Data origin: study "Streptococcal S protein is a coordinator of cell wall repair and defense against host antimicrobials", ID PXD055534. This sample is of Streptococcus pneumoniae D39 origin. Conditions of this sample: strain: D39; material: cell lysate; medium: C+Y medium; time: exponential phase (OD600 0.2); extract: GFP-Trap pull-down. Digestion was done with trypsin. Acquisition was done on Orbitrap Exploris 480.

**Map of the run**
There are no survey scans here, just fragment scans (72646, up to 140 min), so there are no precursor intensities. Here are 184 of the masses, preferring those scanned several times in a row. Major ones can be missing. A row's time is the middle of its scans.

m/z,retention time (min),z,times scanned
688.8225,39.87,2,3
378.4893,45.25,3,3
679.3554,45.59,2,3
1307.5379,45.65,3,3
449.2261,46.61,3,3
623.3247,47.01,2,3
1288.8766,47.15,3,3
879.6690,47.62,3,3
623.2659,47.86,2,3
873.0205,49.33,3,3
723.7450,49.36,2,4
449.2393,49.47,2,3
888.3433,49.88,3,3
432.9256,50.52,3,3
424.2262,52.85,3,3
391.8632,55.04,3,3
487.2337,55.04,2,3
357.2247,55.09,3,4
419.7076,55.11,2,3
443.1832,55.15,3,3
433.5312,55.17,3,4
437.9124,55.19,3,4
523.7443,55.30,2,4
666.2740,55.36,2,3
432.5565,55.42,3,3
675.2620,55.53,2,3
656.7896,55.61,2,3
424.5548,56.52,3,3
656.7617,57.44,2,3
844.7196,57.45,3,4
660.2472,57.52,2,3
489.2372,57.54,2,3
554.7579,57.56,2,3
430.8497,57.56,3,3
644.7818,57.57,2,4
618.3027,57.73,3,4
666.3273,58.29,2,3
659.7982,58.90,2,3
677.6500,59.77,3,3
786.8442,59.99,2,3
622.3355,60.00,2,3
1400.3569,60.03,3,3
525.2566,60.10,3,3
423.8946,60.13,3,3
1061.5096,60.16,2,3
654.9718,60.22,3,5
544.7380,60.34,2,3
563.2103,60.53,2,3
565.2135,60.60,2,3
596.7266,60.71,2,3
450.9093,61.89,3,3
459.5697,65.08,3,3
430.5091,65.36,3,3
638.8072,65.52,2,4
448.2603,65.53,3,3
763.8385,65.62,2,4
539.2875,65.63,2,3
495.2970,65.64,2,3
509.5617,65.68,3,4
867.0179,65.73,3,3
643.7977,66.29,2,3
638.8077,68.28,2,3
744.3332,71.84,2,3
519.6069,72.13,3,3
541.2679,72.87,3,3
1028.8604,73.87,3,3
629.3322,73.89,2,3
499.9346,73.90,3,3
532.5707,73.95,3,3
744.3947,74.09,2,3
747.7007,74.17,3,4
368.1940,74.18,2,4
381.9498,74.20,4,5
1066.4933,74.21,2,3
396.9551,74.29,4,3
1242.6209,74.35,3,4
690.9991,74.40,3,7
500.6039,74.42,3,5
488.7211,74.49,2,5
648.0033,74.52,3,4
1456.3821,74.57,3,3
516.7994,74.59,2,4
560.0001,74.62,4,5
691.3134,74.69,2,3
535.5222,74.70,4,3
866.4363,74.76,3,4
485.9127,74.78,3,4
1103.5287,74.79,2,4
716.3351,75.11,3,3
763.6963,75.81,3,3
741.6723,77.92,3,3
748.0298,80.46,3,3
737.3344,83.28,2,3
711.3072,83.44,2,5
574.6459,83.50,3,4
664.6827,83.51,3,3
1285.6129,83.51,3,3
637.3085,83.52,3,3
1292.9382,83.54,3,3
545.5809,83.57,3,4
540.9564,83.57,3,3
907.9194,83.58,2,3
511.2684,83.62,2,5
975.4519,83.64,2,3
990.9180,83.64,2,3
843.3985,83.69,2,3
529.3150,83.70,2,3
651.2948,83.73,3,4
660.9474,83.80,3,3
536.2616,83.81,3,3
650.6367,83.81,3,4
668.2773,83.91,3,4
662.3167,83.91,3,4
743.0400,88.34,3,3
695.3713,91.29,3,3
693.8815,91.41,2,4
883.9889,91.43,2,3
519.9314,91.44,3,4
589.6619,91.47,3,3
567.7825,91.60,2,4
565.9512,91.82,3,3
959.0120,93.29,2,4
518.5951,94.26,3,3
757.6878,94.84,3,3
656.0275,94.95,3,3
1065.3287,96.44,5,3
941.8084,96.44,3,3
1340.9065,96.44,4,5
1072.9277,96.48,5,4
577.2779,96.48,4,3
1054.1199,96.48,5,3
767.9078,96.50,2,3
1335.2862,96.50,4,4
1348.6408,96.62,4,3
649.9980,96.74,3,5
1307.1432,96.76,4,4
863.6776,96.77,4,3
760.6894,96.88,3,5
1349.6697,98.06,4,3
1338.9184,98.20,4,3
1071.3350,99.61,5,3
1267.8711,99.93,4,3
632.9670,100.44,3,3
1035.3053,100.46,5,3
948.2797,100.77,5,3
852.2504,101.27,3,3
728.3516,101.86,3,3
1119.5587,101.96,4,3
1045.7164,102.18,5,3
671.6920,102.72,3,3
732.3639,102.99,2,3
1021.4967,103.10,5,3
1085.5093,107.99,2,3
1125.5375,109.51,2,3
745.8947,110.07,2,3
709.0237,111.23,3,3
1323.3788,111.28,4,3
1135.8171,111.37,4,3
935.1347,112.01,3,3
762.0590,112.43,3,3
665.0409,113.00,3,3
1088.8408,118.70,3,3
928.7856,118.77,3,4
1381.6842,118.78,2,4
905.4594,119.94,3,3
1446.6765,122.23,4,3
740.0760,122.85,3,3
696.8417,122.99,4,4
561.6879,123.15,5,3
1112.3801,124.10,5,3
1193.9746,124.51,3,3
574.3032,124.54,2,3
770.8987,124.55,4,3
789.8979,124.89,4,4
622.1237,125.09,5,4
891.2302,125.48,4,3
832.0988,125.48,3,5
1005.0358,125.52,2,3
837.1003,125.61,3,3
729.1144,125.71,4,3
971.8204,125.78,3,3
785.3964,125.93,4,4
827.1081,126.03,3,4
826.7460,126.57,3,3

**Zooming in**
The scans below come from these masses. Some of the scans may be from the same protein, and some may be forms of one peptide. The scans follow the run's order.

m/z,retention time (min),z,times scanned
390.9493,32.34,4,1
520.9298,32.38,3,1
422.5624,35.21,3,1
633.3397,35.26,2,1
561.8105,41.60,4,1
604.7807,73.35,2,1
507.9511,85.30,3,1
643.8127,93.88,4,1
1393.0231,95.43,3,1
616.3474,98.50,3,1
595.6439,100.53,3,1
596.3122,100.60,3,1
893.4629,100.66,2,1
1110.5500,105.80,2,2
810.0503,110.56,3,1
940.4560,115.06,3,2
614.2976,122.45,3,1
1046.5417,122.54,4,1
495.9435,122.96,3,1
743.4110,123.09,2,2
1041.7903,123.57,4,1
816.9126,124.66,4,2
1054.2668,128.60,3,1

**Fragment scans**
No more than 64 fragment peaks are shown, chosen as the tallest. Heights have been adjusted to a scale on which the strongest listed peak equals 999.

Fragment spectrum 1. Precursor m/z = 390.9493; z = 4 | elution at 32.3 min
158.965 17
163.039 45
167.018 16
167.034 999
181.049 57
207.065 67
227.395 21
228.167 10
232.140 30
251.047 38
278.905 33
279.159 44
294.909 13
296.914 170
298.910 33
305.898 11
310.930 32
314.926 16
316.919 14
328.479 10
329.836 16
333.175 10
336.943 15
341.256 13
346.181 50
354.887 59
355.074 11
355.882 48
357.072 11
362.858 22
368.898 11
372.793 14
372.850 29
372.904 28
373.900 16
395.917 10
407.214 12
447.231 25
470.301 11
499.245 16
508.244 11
Explained peaks: 232.140: y2 +GR; 346.181: y3 +N; 447.231: y4 +T; 508.244: b8²⁺; 499.245: b8-H2O²⁺
Peptide call: HYKDDVKEVTNGR - 90%
From: Translation initiation factor IF-2 (infB, Q04LW0)

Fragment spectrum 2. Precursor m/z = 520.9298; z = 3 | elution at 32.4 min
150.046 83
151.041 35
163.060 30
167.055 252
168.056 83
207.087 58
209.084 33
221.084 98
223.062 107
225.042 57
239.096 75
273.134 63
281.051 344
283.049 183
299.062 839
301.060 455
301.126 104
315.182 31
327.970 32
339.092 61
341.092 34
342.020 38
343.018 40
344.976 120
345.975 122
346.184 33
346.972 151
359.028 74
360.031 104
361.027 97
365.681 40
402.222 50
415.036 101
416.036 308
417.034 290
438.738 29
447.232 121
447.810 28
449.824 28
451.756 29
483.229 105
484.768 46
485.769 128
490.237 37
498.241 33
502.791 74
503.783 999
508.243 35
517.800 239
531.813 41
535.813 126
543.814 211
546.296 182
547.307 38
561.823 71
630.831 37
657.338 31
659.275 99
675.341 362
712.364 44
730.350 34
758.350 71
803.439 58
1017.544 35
Same neutral mass as scan 1, in a different charge state and at about the same time. Recurring here: that scan's b8²⁺, y3 and y4.
Explained peaks: 346.184: y3 +NGR; 447.232: y4 +T; 546.296: y5 +V; 675.341: y6 +E; 803.439: y7 +K; 402.222: y7²⁺; 451.756: y8²⁺ +V; 1017.544: y9 +D; 630.831: y11²⁺ +KD; 712.364: y12²⁺ +Y; 301.126: b2 +HY; 659.275: b5 +KDD; 758.350: b6 +V; 508.243: b8²⁺ +KE; 657.338: y6-H2O; 273.134: a2; 730.350: a6
Peptide call: HYKDDVKEVTNGR - 99%
From: Translation initiation factor IF-2 (infB, Q04LW0)

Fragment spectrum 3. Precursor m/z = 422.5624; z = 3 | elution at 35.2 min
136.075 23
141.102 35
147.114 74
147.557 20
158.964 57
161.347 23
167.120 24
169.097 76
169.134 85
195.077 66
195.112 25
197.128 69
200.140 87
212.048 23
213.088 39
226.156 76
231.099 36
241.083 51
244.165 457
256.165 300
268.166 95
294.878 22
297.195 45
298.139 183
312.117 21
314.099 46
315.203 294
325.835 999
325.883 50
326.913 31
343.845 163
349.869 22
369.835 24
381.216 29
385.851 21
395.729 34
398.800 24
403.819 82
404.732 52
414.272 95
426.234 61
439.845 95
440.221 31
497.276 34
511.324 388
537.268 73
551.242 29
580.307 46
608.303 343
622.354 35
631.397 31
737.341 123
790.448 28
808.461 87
Explained peaks: 147.114: y1 +K; 244.165: y2 +P; 315.203: y3 +A; 414.272: y4 +V; 511.324: y5 +P; 256.165: y5²⁺; 808.461: y8 +PAE; 404.732: y8²⁺; 226.156: y2-H2O; 297.195: y3-H2O; 622.354: y6-H2O; 790.448: y8-H2O; 395.729: y8-H2O²⁺; 241.083: b2-H2O; 312.117: b3-H2O; 537.268: b5-H2O; 608.303: b6-H2O; 737.341: b7-H2O; 231.099: a2; 141.102: internal PA-CO; 169.097: internal PA; 169.134: internal PV-CO; 197.128: internal PV; 200.140: internal AK; 268.166: internal PVA; 298.139: internal PAE; 426.234: internal EAKP
Peptide call: EEAKPAEPVAPK - 99%
From: Translation initiation factor IF-2 (infB, Q04LW0)

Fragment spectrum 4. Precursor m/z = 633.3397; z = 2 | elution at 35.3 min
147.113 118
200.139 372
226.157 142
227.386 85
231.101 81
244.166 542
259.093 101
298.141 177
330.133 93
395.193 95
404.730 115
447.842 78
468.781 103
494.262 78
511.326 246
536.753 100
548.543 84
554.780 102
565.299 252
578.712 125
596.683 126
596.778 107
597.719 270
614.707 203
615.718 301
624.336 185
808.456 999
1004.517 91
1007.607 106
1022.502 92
Same neutral mass as scan 3, in a different charge state and at about the same time. The peaks in common include that scan's y1, y2, y5, y8 and y8²⁺.
Explained peaks: 147.113: y1 +K; 244.166: y2 +P; 511.326: y5 +PVA; 808.456: y8 +PAE; 404.730: y8²⁺; 468.781: y9²⁺ +K; 259.093: b2 +EE; 330.133: b3 +A; 226.157: y2-H2O; 1004.517: b10-H2O; 231.101: a2; 624.336: precursor-H2O²⁺; 200.139: internal AK; 298.141: internal PAE; 395.193: internal PAEP; 494.262: internal PAEPV; 565.299: internal PAEPVA
Peptide call: EEAKPAEPVAPK - 99%
From: Translation initiation factor IF-2 (infB, Q04LW0)

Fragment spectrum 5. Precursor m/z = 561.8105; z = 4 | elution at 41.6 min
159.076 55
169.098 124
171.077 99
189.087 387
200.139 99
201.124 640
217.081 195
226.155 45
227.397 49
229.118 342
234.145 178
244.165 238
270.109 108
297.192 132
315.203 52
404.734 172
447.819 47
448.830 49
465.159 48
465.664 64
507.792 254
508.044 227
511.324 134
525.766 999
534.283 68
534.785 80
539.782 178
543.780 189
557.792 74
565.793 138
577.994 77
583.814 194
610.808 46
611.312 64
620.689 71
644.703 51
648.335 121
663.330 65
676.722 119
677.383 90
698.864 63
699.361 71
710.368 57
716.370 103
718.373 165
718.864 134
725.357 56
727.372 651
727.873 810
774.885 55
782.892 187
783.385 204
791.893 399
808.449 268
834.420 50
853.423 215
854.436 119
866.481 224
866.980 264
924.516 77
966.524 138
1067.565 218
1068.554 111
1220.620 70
Against scan 3, this peptide measures about 978.55 Da heavier. Recurring here: that scan's y2, y3, y5, y8 and y8²⁺.
Explained peaks: 244.165: y2 +PK; 315.203: y3 +A; 511.324: y5 +PV; 808.449: y8 +PAE; 404.734: y8²⁺; 866.481: y17²⁺; 577.994: y17³⁺; 620.689: y18³⁺ +K; 676.722: y20³⁺ +PA; 507.792: y20⁴⁺; 217.081: b2 +SE; 226.155: y2-H2O; 297.192: y3-H2O; 1220.620: b12-NH3; 610.808: b12-NH3²⁺; 710.368: b14-NH3²⁺; 189.087: a2; 508.044: y20⁴⁺ isotope; 611.312: b12-NH3²⁺ isotope; 866.980: y17²⁺ isotope
Peptide call: SEPAKPAVAKEEAKPAEPVAPK - 90%
From: Translation initiation factor IF-2 (infB, Q04LW0)

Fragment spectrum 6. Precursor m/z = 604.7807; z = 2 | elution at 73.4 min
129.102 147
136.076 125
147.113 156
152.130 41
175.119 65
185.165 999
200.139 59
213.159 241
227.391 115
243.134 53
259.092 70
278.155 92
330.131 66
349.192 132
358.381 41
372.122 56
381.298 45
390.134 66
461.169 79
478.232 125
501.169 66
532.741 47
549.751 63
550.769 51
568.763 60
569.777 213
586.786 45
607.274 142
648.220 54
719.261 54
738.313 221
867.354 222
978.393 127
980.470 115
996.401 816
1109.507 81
Explained peaks: 147.113: y1 +K; 278.155: y2 +M; 349.192: y3 +A; 478.232: y4 +E; 607.274: y5 +E; 738.313: y6 +M; 867.354: y7 +E; 996.401: y8 +E; 1109.507: y9 +I; 213.159: b2 +VI; 129.102: y1-H2O; 978.393: y8-H2O; 185.165: a2; 243.134: internal IE; 259.092: internal EE; 330.131: internal EEA; 372.122: internal EEM-H2O; 390.134: internal EEM; 461.169: internal MEEA
Peptide call: VIEEMEEAMK - 99%
From: Translation initiation factor IF-2 (infB, Q04LW0)

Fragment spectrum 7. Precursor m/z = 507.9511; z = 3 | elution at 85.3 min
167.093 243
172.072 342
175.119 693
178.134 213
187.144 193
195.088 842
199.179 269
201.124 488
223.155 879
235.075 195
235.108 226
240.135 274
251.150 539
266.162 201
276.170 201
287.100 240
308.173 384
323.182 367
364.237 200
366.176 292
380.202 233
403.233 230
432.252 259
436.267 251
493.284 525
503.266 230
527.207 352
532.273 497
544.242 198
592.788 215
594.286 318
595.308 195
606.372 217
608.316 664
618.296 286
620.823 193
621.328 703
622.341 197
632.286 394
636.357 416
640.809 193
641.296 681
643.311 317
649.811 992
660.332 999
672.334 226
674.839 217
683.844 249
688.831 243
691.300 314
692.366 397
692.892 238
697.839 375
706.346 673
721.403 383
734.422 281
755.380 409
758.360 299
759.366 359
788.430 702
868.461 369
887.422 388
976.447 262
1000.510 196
Explained peaks: 175.119: y1 +R; 403.233: y3 +LD; 532.273: y4 +E; 660.332: y5 +Q; 788.430: y6 +K; 636.357: y10²⁺; 692.892: y11²⁺ +I; 251.150: b2 +HI; 364.237: b3 +L; 493.284: b4 +E; 621.328: b5 +Q; 734.422: b6 +I; 643.311: y5-NH3; 223.155: a2
Peptide call: HILEQIKQELDR - 99%
From: Cell division protein FtsA (ftsA, A0A0H2ZPT5)

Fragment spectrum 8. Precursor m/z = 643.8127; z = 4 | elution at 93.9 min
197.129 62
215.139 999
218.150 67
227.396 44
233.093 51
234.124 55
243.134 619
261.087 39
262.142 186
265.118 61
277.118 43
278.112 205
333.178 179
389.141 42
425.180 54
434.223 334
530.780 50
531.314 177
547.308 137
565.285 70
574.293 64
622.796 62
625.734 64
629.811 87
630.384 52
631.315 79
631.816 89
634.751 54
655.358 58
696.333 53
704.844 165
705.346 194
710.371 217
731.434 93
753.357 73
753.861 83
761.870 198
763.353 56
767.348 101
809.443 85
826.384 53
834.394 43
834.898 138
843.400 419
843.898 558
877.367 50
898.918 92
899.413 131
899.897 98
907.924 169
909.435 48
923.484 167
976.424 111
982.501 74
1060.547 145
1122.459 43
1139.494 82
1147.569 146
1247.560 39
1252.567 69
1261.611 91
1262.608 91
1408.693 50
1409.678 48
Explained peaks: 218.150: y2 +AK; 531.314: y5 +AEI; 630.384: y6 +V; 731.434: y7 +T; 655.358: b5; 982.501: b8 +PTE; 565.285: b9²⁺ +F; 629.811: b10²⁺ +E; 761.870: b12²⁺ +YT; 753.357: b12-NH3²⁺; 753.861: b12-NH3²⁺ isotope
Peptide call: KFHELPTEFEYTDGM(ox)TVAEIAK - 90%
From: Translation initiation factor IF-2 (infB, Q04LW0)

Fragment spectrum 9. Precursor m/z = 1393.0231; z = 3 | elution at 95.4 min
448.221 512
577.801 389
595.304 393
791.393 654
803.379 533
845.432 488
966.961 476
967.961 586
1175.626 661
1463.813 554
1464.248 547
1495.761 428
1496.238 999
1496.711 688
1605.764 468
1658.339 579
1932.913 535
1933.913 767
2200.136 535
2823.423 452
Explained peaks: 1175.626: y10; 1605.764: y14; 803.379: y14²⁺; 1932.913: y17 +PTE; 966.961: y17²⁺; 1495.761: y28²⁺; 448.221: b4; 2823.423: b28-CH4SO; 1933.913: y17 isotope
Peptide call: TAQFVQSTPVQPAPAPEVEPVAPTEPM(ox)ADFQQASQNKPK - 60%
From: Cell division protein FtsA (ftsA, A0A0H2ZPT5), if the peptide is right

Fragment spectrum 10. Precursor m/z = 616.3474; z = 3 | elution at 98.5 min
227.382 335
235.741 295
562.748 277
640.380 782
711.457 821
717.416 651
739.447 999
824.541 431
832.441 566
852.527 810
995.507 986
Explained peaks: 717.416: y7; 832.441: y8 +D; 995.507: y9 +Y; 640.380: b6; 739.447: b7 +V; 852.527: b8 +I; 711.457: a7; 824.541: a8
Peptide call: VIRDGVVIYDGELASLK - 90%
From: Translation initiation factor IF-2 (infB, Q04LW0)

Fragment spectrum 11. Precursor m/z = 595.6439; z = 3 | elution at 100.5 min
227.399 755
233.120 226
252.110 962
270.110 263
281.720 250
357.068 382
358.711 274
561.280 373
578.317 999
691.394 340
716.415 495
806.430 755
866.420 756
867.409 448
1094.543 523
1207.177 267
Explained peaks: 578.317: y6; 806.430: y8 +DI; 561.280: b5; 866.420: b8 +FTG
Peptide call: AREGFFTGLDIGTSSVK - 90%
From: Cell division protein FtsA (ftsA, A0A0H2ZPT5)

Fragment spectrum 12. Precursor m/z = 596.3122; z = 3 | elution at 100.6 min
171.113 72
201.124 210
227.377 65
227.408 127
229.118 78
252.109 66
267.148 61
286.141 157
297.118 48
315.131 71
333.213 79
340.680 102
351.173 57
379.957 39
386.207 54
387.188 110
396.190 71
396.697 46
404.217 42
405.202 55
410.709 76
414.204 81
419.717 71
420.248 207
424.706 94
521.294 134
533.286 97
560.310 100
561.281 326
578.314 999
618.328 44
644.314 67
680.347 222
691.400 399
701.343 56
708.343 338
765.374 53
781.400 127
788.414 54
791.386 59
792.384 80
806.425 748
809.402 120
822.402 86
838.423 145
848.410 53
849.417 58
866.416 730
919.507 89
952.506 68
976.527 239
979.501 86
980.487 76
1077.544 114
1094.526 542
Explained peaks: 333.213: y3 +SVK; 420.248: y4 +S; 521.294: y5 +T; 578.314: y6 +G; 691.400: y7 +I; 806.425: y8 +D; 919.507: y9 +L; 976.527: y10 +G; 414.204: b4; 561.281: b5 +F; 708.343: b6 +F; 809.402: b7 +T; 405.202: b7²⁺; 866.416: b8 +G; 979.501: b9 +L; 1094.526: b10 +D; 560.310: y6-H2O; 788.414: y8-H2O; 791.386: b7-H2O; 396.190: b7-H2O²⁺; 848.410: b8-H2O; 424.706: b8-H2O²⁺; 533.286: a5; 680.347: a6; 781.400: a7; 838.423: a8; 171.113: internal GL; 201.124: internal LD-CO; 229.118: internal LD; 286.141: internal GLD; 387.188: internal TGLD; 792.384: b7-H2O isotope; 849.417: b8-H2O isotope
Peptide call: AREGFFTGLDIGTSSVK with an M+2 precursor - 99%
From: Cell division protein FtsA (ftsA, A0A0H2ZPT5)

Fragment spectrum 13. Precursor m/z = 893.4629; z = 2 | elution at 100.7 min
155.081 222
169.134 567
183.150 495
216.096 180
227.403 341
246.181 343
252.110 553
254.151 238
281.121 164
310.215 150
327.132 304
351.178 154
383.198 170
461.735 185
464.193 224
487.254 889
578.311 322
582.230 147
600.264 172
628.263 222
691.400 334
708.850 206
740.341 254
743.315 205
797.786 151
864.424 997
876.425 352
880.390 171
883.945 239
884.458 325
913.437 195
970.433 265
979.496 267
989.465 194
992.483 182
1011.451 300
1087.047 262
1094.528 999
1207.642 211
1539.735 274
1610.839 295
Explained peaks: 246.181: y2 +VK; 578.311: y6; 691.400: y7 +I; 979.496: b9; 1094.528: b10 +D; 1539.735: b15; 1207.642: y12-NH3; 883.945: precursor-H2O²⁺; 884.458: precursor-NH3²⁺
Peptide call: AREGFFTGLDIGTSSVK with an M+1 precursor - 75%
From: Cell division protein FtsA (ftsA, A0A0H2ZPT5), if the peptide is right

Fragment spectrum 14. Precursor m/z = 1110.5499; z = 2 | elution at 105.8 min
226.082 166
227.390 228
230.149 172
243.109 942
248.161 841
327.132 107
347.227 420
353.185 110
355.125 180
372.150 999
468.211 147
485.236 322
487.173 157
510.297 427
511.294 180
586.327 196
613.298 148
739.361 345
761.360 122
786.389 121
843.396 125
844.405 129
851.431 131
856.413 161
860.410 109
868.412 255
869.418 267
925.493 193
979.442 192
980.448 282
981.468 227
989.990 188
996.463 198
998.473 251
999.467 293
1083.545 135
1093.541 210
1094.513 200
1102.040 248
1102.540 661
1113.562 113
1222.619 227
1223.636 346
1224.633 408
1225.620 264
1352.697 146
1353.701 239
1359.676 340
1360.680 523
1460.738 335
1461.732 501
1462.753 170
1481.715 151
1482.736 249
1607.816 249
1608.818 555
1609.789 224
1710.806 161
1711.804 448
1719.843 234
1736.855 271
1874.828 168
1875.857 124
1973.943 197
Explained peaks: 248.161: y2 +TK; 347.227: y3 +V; 510.297: y4 +Y; 739.361: y7 +GGD; 868.412: y8 +E; 996.463: y9 +Q; 1222.619: y11 +IL; 1359.676: y12 +H; 1460.738: y13 +T; 1607.816: y14 +F; 243.109: b2 +NQ; 372.150: b3 +E; 485.236: b4 +L; 613.298: b5 +Q; 998.473: b8 +FTH; 1224.633: b10 +IL; 1352.697: b11 +Q; 1481.715: b12 +E; 1710.806: b15 +GGD; 230.149: y2-H2O; 979.442: y9-NH3; 226.082: b2-NH3; 355.125: b3-NH3; 468.211: b4-NH3; 843.396: b7-H2O; 980.448: b8-H2O; 1093.541: b9-H2O; 1094.513: b9-NH3; 761.360: b13-NH3²⁺; 1102.040: precursor-NH3²⁺; 844.405: b7-H2O isotope; 869.418: y8 isotope; 1353.701: b11 isotope; 1360.680: y12 isotope; 1461.732: y13 isotope
Peptide call: NQELQFTHILQEGGDYVTK - 99%
From: Cell division protein FtsA (ftsA, A0A0H2ZPT5)

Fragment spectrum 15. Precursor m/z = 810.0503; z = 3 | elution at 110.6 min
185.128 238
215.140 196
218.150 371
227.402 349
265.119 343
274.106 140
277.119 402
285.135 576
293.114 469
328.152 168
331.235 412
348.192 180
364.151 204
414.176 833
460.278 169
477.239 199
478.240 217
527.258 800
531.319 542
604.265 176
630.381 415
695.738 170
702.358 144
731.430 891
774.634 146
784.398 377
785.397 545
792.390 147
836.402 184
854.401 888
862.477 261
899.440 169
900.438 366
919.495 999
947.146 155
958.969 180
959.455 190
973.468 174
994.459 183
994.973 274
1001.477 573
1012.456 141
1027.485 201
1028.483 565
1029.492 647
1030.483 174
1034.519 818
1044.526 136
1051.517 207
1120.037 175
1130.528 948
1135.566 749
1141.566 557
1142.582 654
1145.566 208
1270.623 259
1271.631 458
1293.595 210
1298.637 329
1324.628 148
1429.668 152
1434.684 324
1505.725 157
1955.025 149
Relative to scan 8, this peptide measures about 144.09 Da lighter. Shared peaks include that scan's y2, y5, y6 and y7.
Explained peaks: 218.150: y2 +AK; 331.235: y3 +I; 460.278: y4 +E; 531.319: y5 +A; 630.381: y6 +V; 731.430: y7 +T; 862.477: y8 +M; 919.495: y9 +G; 1034.519: y10 +D; 1135.566: y11 +T; 1298.637: y12 +Y; 285.135: b2 +FH; 414.176: b3 +E; 527.258: b4 +L; 854.401: b7 +PTE; 1001.477: b8 +F; 1130.528: b9 +E; 1293.595: b10 +Y; 836.402: b7-H2O; 185.128: internal IA; 265.119: internal YT; 274.106: internal TDG; 277.119: internal EF; 293.114: internal EY; 328.152: internal PTE; 604.265: internal PTEFE
Peptide call: FHELPTEFEYTDGMTVAEIAK - 99%
From: Translation initiation factor IF-2 (infB, Q04LW0)

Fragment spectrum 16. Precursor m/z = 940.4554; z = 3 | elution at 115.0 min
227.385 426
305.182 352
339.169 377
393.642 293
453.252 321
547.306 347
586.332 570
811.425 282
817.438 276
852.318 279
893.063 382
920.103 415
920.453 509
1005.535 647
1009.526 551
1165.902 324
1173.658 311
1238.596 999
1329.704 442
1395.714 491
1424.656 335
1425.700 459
Explained peaks: 305.182: y3 +SAK; 547.306: y5 +EI; 1009.526: y9; 1238.596: y12 +GGD; 1424.656: y13 +W; 1005.535: b10; 1395.714: b14
Peptide call: VIGELAEHGVMSTAWGGDSEFVEISAK - 60%
From: Translation initiation factor IF-2 (infB, Q04LW0), if the peptide is right

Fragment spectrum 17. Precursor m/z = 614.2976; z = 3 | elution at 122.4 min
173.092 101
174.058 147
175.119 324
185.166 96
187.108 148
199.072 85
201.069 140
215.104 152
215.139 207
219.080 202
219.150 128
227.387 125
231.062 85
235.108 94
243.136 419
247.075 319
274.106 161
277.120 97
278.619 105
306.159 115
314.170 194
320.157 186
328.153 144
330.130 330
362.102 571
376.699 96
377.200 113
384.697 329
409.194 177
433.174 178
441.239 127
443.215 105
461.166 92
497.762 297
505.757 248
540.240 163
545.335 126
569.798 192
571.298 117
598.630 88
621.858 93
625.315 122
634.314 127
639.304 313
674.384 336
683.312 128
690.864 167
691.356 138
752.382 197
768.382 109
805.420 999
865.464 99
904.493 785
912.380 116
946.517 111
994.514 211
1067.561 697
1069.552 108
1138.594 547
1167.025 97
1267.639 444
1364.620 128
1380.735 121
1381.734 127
Explained peaks: 175.119: y1 +R; 545.335: y4 +EIK; 674.384: y5 +E; 805.420: y6 +M; 904.493: y7 +V; 1067.561: y8 +Y; 1138.594: y9 +A; 569.798: y9²⁺; 1267.639: y10 +E; 1380.735: y11 +I; 690.864: y11²⁺; 247.075: b2 +MD; 362.102: b3 +D; 461.166: b4 +V; 625.315: y10-H2O²⁺; 219.080: a2; 433.174: a4; 187.108: internal DV-CO; 215.104: internal DV; 215.139: internal IE-CO; 231.062: internal DD; 235.108: internal AY; 243.136: internal IE; 314.170: internal IEA; 330.130: internal DDV; 443.215: internal DDVI; 1381.734: y11 isotope
Peptide call: MDDVIEAYVMEEIKR - 99%
From: Translation initiation factor IF-2 (infB, Q04LW0)

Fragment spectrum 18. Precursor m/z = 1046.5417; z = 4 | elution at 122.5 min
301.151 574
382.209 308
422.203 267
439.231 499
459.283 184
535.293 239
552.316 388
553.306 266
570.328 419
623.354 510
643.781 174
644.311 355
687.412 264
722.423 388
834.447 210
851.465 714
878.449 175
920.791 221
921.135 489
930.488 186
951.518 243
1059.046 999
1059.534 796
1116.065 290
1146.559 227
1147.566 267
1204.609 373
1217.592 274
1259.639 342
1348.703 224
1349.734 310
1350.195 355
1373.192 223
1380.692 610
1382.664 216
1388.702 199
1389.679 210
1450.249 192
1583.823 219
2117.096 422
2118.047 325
Explained peaks: 687.412: y6; 930.488: y8 +QD; 1146.559: y10 +TD; 1259.639: y11 +I; 1388.702: y12 +E; 2117.096: y19; 1059.046: y19²⁺; 1217.592: y22²⁺ +GM(ox)I; 1380.692: y25²⁺ +PTQ; 920.791: y25³⁺; 301.151: b3 +SVN; 570.328: b6 +VGL; 951.518: b10; 382.209: b4-H2O; 439.231: b5-H2O; 552.316: b6-H2O; 553.306: b6-NH3; 623.354: internal PGNLLQ; 644.311: internal PTQGM(ox)I; 1147.566: y10 isotope
Peptide call: SVNVGLPGNLLQVEPTQGM(ox)IPVTSDTKEITDQDVENVVK with an M+3 precursor - 85%
From: Cell division protein FtsA (ftsA, A0A0H2ZPT5)

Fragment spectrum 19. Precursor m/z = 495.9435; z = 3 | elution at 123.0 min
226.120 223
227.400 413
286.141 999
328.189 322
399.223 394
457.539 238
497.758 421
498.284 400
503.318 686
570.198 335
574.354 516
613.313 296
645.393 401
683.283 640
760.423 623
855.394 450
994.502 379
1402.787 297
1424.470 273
Explained peaks: 503.318: y5; 574.354: y6 +A; 645.393: y7 +A; 760.423: y8 +D; 286.141: b3 +DGI; 399.223: b4 +I; 498.284: b5 +V; 613.313: b6 +D
Peptide call: DGIIVDIDAAATAIK - 99%
From: Cell division protein FtsA (ftsA, A0A0H2ZPT5)

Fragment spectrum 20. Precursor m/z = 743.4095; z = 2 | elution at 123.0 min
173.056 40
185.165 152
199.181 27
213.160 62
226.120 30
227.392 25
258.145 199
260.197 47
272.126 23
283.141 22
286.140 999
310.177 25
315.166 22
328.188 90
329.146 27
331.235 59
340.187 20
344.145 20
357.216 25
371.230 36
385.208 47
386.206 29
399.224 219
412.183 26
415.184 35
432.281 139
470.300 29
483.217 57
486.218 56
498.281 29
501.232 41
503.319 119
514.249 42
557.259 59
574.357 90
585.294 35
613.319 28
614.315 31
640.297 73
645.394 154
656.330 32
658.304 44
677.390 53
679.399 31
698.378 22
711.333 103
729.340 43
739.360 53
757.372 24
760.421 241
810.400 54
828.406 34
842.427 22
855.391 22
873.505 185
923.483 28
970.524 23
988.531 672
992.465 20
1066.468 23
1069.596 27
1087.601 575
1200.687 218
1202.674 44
The same neutral mass as scan 19, in a different charge state and at about the same time. Shared peaks include that scan's b3, b4, b6, y5, y6, y7 and y8.
Explained peaks: 260.197: y2 +IK; 331.235: y3 +A; 432.281: y4 +T; 503.319: y5 +A; 574.357: y6 +A; 645.394: y7 +A; 760.421: y8 +D; 873.505: y9 +I; 988.531: y10 +D; 1087.601: y11 +V; 1200.687: y12 +I; 173.056: b2 +DG; 286.140: b3 +I; 399.224: b4 +I; 613.319: b6 +VD; 970.524: y10-H2O; 1069.596: y11-H2O; 677.390: y14-NH3²⁺; 258.145: a3; 371.230: a4; 185.165: internal IV-CO; 213.160: internal IV; 315.166: internal AAAT; 328.188: internal IVD; 329.146: internal DAAA; 344.145: internal DID; 357.216: internal ATAI; 415.184: internal DIDA
Peptide call: DGIIVDIDAAATAIK - 99%
From: Cell division protein FtsA (ftsA, A0A0H2ZPT5)

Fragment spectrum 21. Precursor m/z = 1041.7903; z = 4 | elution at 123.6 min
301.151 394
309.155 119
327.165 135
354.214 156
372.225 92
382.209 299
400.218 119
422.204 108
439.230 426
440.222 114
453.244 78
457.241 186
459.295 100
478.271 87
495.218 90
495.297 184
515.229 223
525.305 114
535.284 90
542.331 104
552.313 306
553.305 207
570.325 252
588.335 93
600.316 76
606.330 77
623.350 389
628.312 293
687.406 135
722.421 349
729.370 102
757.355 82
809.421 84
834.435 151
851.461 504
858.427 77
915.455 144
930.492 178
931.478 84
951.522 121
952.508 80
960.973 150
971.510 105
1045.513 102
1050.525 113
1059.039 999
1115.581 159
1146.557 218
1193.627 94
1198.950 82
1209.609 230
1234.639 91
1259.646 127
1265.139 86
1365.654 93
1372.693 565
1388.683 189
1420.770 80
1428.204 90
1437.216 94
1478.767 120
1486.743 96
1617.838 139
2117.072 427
Explained peaks: 459.295: y4; 588.335: y5 +E; 687.406: y6 +V; 930.492: y8 +QD; 1045.513: y9 +D; 1146.557: y10 +T; 1259.646: y11 +I; 1388.683: y12 +E; 1617.838: y14 +TK; 809.421: y14²⁺; 960.973: y17²⁺ +TSD; 2117.072: y19 +PV; 1059.039: y19²⁺; 1115.581: y20²⁺ +I; 1209.609: y22²⁺ +GM; 1372.693: y25²⁺ +PTQ; 915.455: y25³⁺; 1437.216: y26²⁺ +E; 1486.743: y27²⁺ +V; 1198.950: y33³⁺; 301.151: b3 +SVN; 400.218: b4 +V; 457.241: b5 +G; 570.325: b6 +L; 951.522: b10; 1420.770: b14; 858.427: y15-NH3²⁺; 1050.525: y19-NH3²⁺; 1265.139: y23-NH3²⁺; 1428.204: y26-H2O²⁺; 382.209: b4-H2O; 439.230: b5-H2O; 440.222: b5-NH3; 552.313: b6-H2O; 553.305: b6-NH3; 372.225: a4; 542.331: a6; 309.155: internal PTQ-H2O; 327.165: internal PTQ; 495.297: internal PGNLL; 515.229: internal PTQGM; 623.350: internal PGNLLQ; 628.312: internal PTQGMI
Peptide call: SVNVGLPGNLLQVEPTQGMIPVTSDTKEITDQDVENVVK - 99%
From: Cell division protein FtsA (ftsA, A0A0H2ZPT5)

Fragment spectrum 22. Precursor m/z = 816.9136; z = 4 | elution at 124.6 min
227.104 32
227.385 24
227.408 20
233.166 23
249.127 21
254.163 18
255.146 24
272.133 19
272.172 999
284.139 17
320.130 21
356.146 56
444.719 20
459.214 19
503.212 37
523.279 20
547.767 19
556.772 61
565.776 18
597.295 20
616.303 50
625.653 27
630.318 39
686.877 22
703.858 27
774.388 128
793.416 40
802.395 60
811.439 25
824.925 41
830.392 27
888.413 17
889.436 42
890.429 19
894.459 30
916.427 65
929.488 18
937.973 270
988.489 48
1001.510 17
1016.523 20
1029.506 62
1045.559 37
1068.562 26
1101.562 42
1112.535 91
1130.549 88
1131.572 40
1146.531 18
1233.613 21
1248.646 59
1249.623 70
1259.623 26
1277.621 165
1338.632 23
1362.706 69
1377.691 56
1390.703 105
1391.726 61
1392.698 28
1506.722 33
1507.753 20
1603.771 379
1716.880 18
Explained peaks: 272.172: y2 +PR; 1045.559: y9; 523.279: y9²⁺; 630.318: y11²⁺ +VD; 686.877: y12²⁺ +I; 824.925: y14²⁺ +EF; 889.436: y15²⁺ +E; 937.973: y16²⁺ +P; 625.653: y16³⁺; 320.130: b3 +SMT; 916.427: b8; 1029.506: b9 +I; 1130.549: b10 +T; 565.776: b10²⁺; 1277.621: b11 +F; 1390.703: b12 +I; 254.163: y2-H2O; 255.146: y2-NH3; 1112.535: b10-H2O; 556.772: b10-H2O²⁺; 1259.623: b11-H2O; 1101.562: b19-H2O²⁺; 1001.510: a9; 1249.623: a11; 1362.706: a12; 227.104: internal PE; 272.133: internal DR; 356.146: internal PEE; 503.212: internal PEEF; 597.295: internal PDREV
Peptide call: SMTPDREVITFIPEEFIVDGFQGIRDPR - 90%
From: Cell division protein FtsA (ftsA, A0A0H2ZPT5)

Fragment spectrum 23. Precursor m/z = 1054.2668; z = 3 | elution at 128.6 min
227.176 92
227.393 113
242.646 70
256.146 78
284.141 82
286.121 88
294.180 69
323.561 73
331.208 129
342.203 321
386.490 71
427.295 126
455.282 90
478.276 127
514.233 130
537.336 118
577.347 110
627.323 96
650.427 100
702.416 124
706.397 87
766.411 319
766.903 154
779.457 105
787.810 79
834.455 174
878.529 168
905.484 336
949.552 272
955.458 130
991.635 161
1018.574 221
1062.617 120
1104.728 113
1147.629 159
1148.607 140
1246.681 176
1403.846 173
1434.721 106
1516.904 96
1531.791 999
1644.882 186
Explained peaks: 331.208: y3 +GVR; 478.276: y4 +F; 577.347: y5 +V; 706.397: y6 +E; 834.455: y7 +Q; 905.484: y8 +A; 1018.574: y9 +L; 1147.629: y10 +E; 1246.681: y11 +V; 1434.721: y13 +GM; 1531.791: y14 +P; 766.411: y14²⁺; 1644.882: y15 +L; 227.176: b2 +LL; 342.203: b3 +D; 455.282: b4 +L; 779.457: b8; 878.529: b9 +V; 991.635: b10 +L; 1403.846: b15; 1516.904: b16 +I; 427.295: a4; 286.121: internal PGM; 514.233: internal PGMVE; 627.323: internal PGMVEL
Peptide call: LLDLPGGIVLIGGNAILPGMVELAQEVFGVR - 99%
From: Cell division protein FtsA (ftsA, A0A0H2ZPT5)

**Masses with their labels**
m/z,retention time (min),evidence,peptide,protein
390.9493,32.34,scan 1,HYKDDVKEVTNGR,infB
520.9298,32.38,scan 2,HYKDDVKEVTNGR,infB
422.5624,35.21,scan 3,EEAKPAEPVAPK,infB
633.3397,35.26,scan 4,EEAKPAEPVAPK,infB
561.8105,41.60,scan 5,SEPAKPAVAKEEAKPAEPVAPK,infB
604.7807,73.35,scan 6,VIEEMEEAMK,infB
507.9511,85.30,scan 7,HILEQIKQELDR,ftsA
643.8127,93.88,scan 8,KFHELPTEFEYTDGM(ox)TVAEIAK,infB
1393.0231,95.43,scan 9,TAQFVQSTPVQPAPAPEVEPVAPTEPM(ox)ADFQQASQNKPK (uncertain),"ftsA, if the peptide is right"
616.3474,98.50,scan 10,VIRDGVVIYDGELASLK,infB
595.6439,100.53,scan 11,AREGFFTGLDIGTSSVK,ftsA
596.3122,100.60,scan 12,AREGFFTGLDIGTSSVK with an M+2 precursor,ftsA
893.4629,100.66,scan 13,AREGFFTGLDIGTSSVK with an M+1 precursor (uncertain),"ftsA, if the peptide is right"
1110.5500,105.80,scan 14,NQELQFTHILQEGGDYVTK,ftsA
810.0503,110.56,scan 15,FHELPTEFEYTDGMTVAEIAK,infB
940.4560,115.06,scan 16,VIGELAEHGVMSTAWGGDSEFVEISAK (uncertain),"infB, if the peptide is right"
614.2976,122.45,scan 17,MDDVIEAYVMEEIKR,infB
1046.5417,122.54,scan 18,SVNVGLPGNLLQVEPTQGM(ox)IPVTSDTKEITDQDVENVVK with an M+3 precursor,ftsA
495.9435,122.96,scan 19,DGIIVDIDAAATAIK,ftsA
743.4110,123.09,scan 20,DGIIVDIDAAATAIK,ftsA
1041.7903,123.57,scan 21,SVNVGLPGNLLQVEPTQGMIPVTSDTKEITDQDVENVVK,ftsA
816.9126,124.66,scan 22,SMTPDREVITFIPEEFIVDGFQGIRDPR,ftsA
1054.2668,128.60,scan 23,LLDLPGGIVLIGGNAILPGMVELAQEVFGVR,ftsA

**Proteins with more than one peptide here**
- Scans 1, 2, 3, 4, 5, 6, 8, 10, 15 and 17: 8 peptides of Translation initiation factor IF-2 (infB, Q04LW0). These scans cover residues 76-97, 341-362, 817-826, 873-902 and 916-930 of its 930 residues. Scan 16 may belong here too.
- Scans 7, 11, 12, 14, 18, 19, 20, 21, 22 and 23: 7 peptides of Cell division protein FtsA (ftsA, A0A0H2ZPT5). These scans cover residues 2-18, 44-58, 74-112, 118-145, 221-239, 300-311 and 314-344 of its 457 residues. Scans 9 and 13 may belong here too.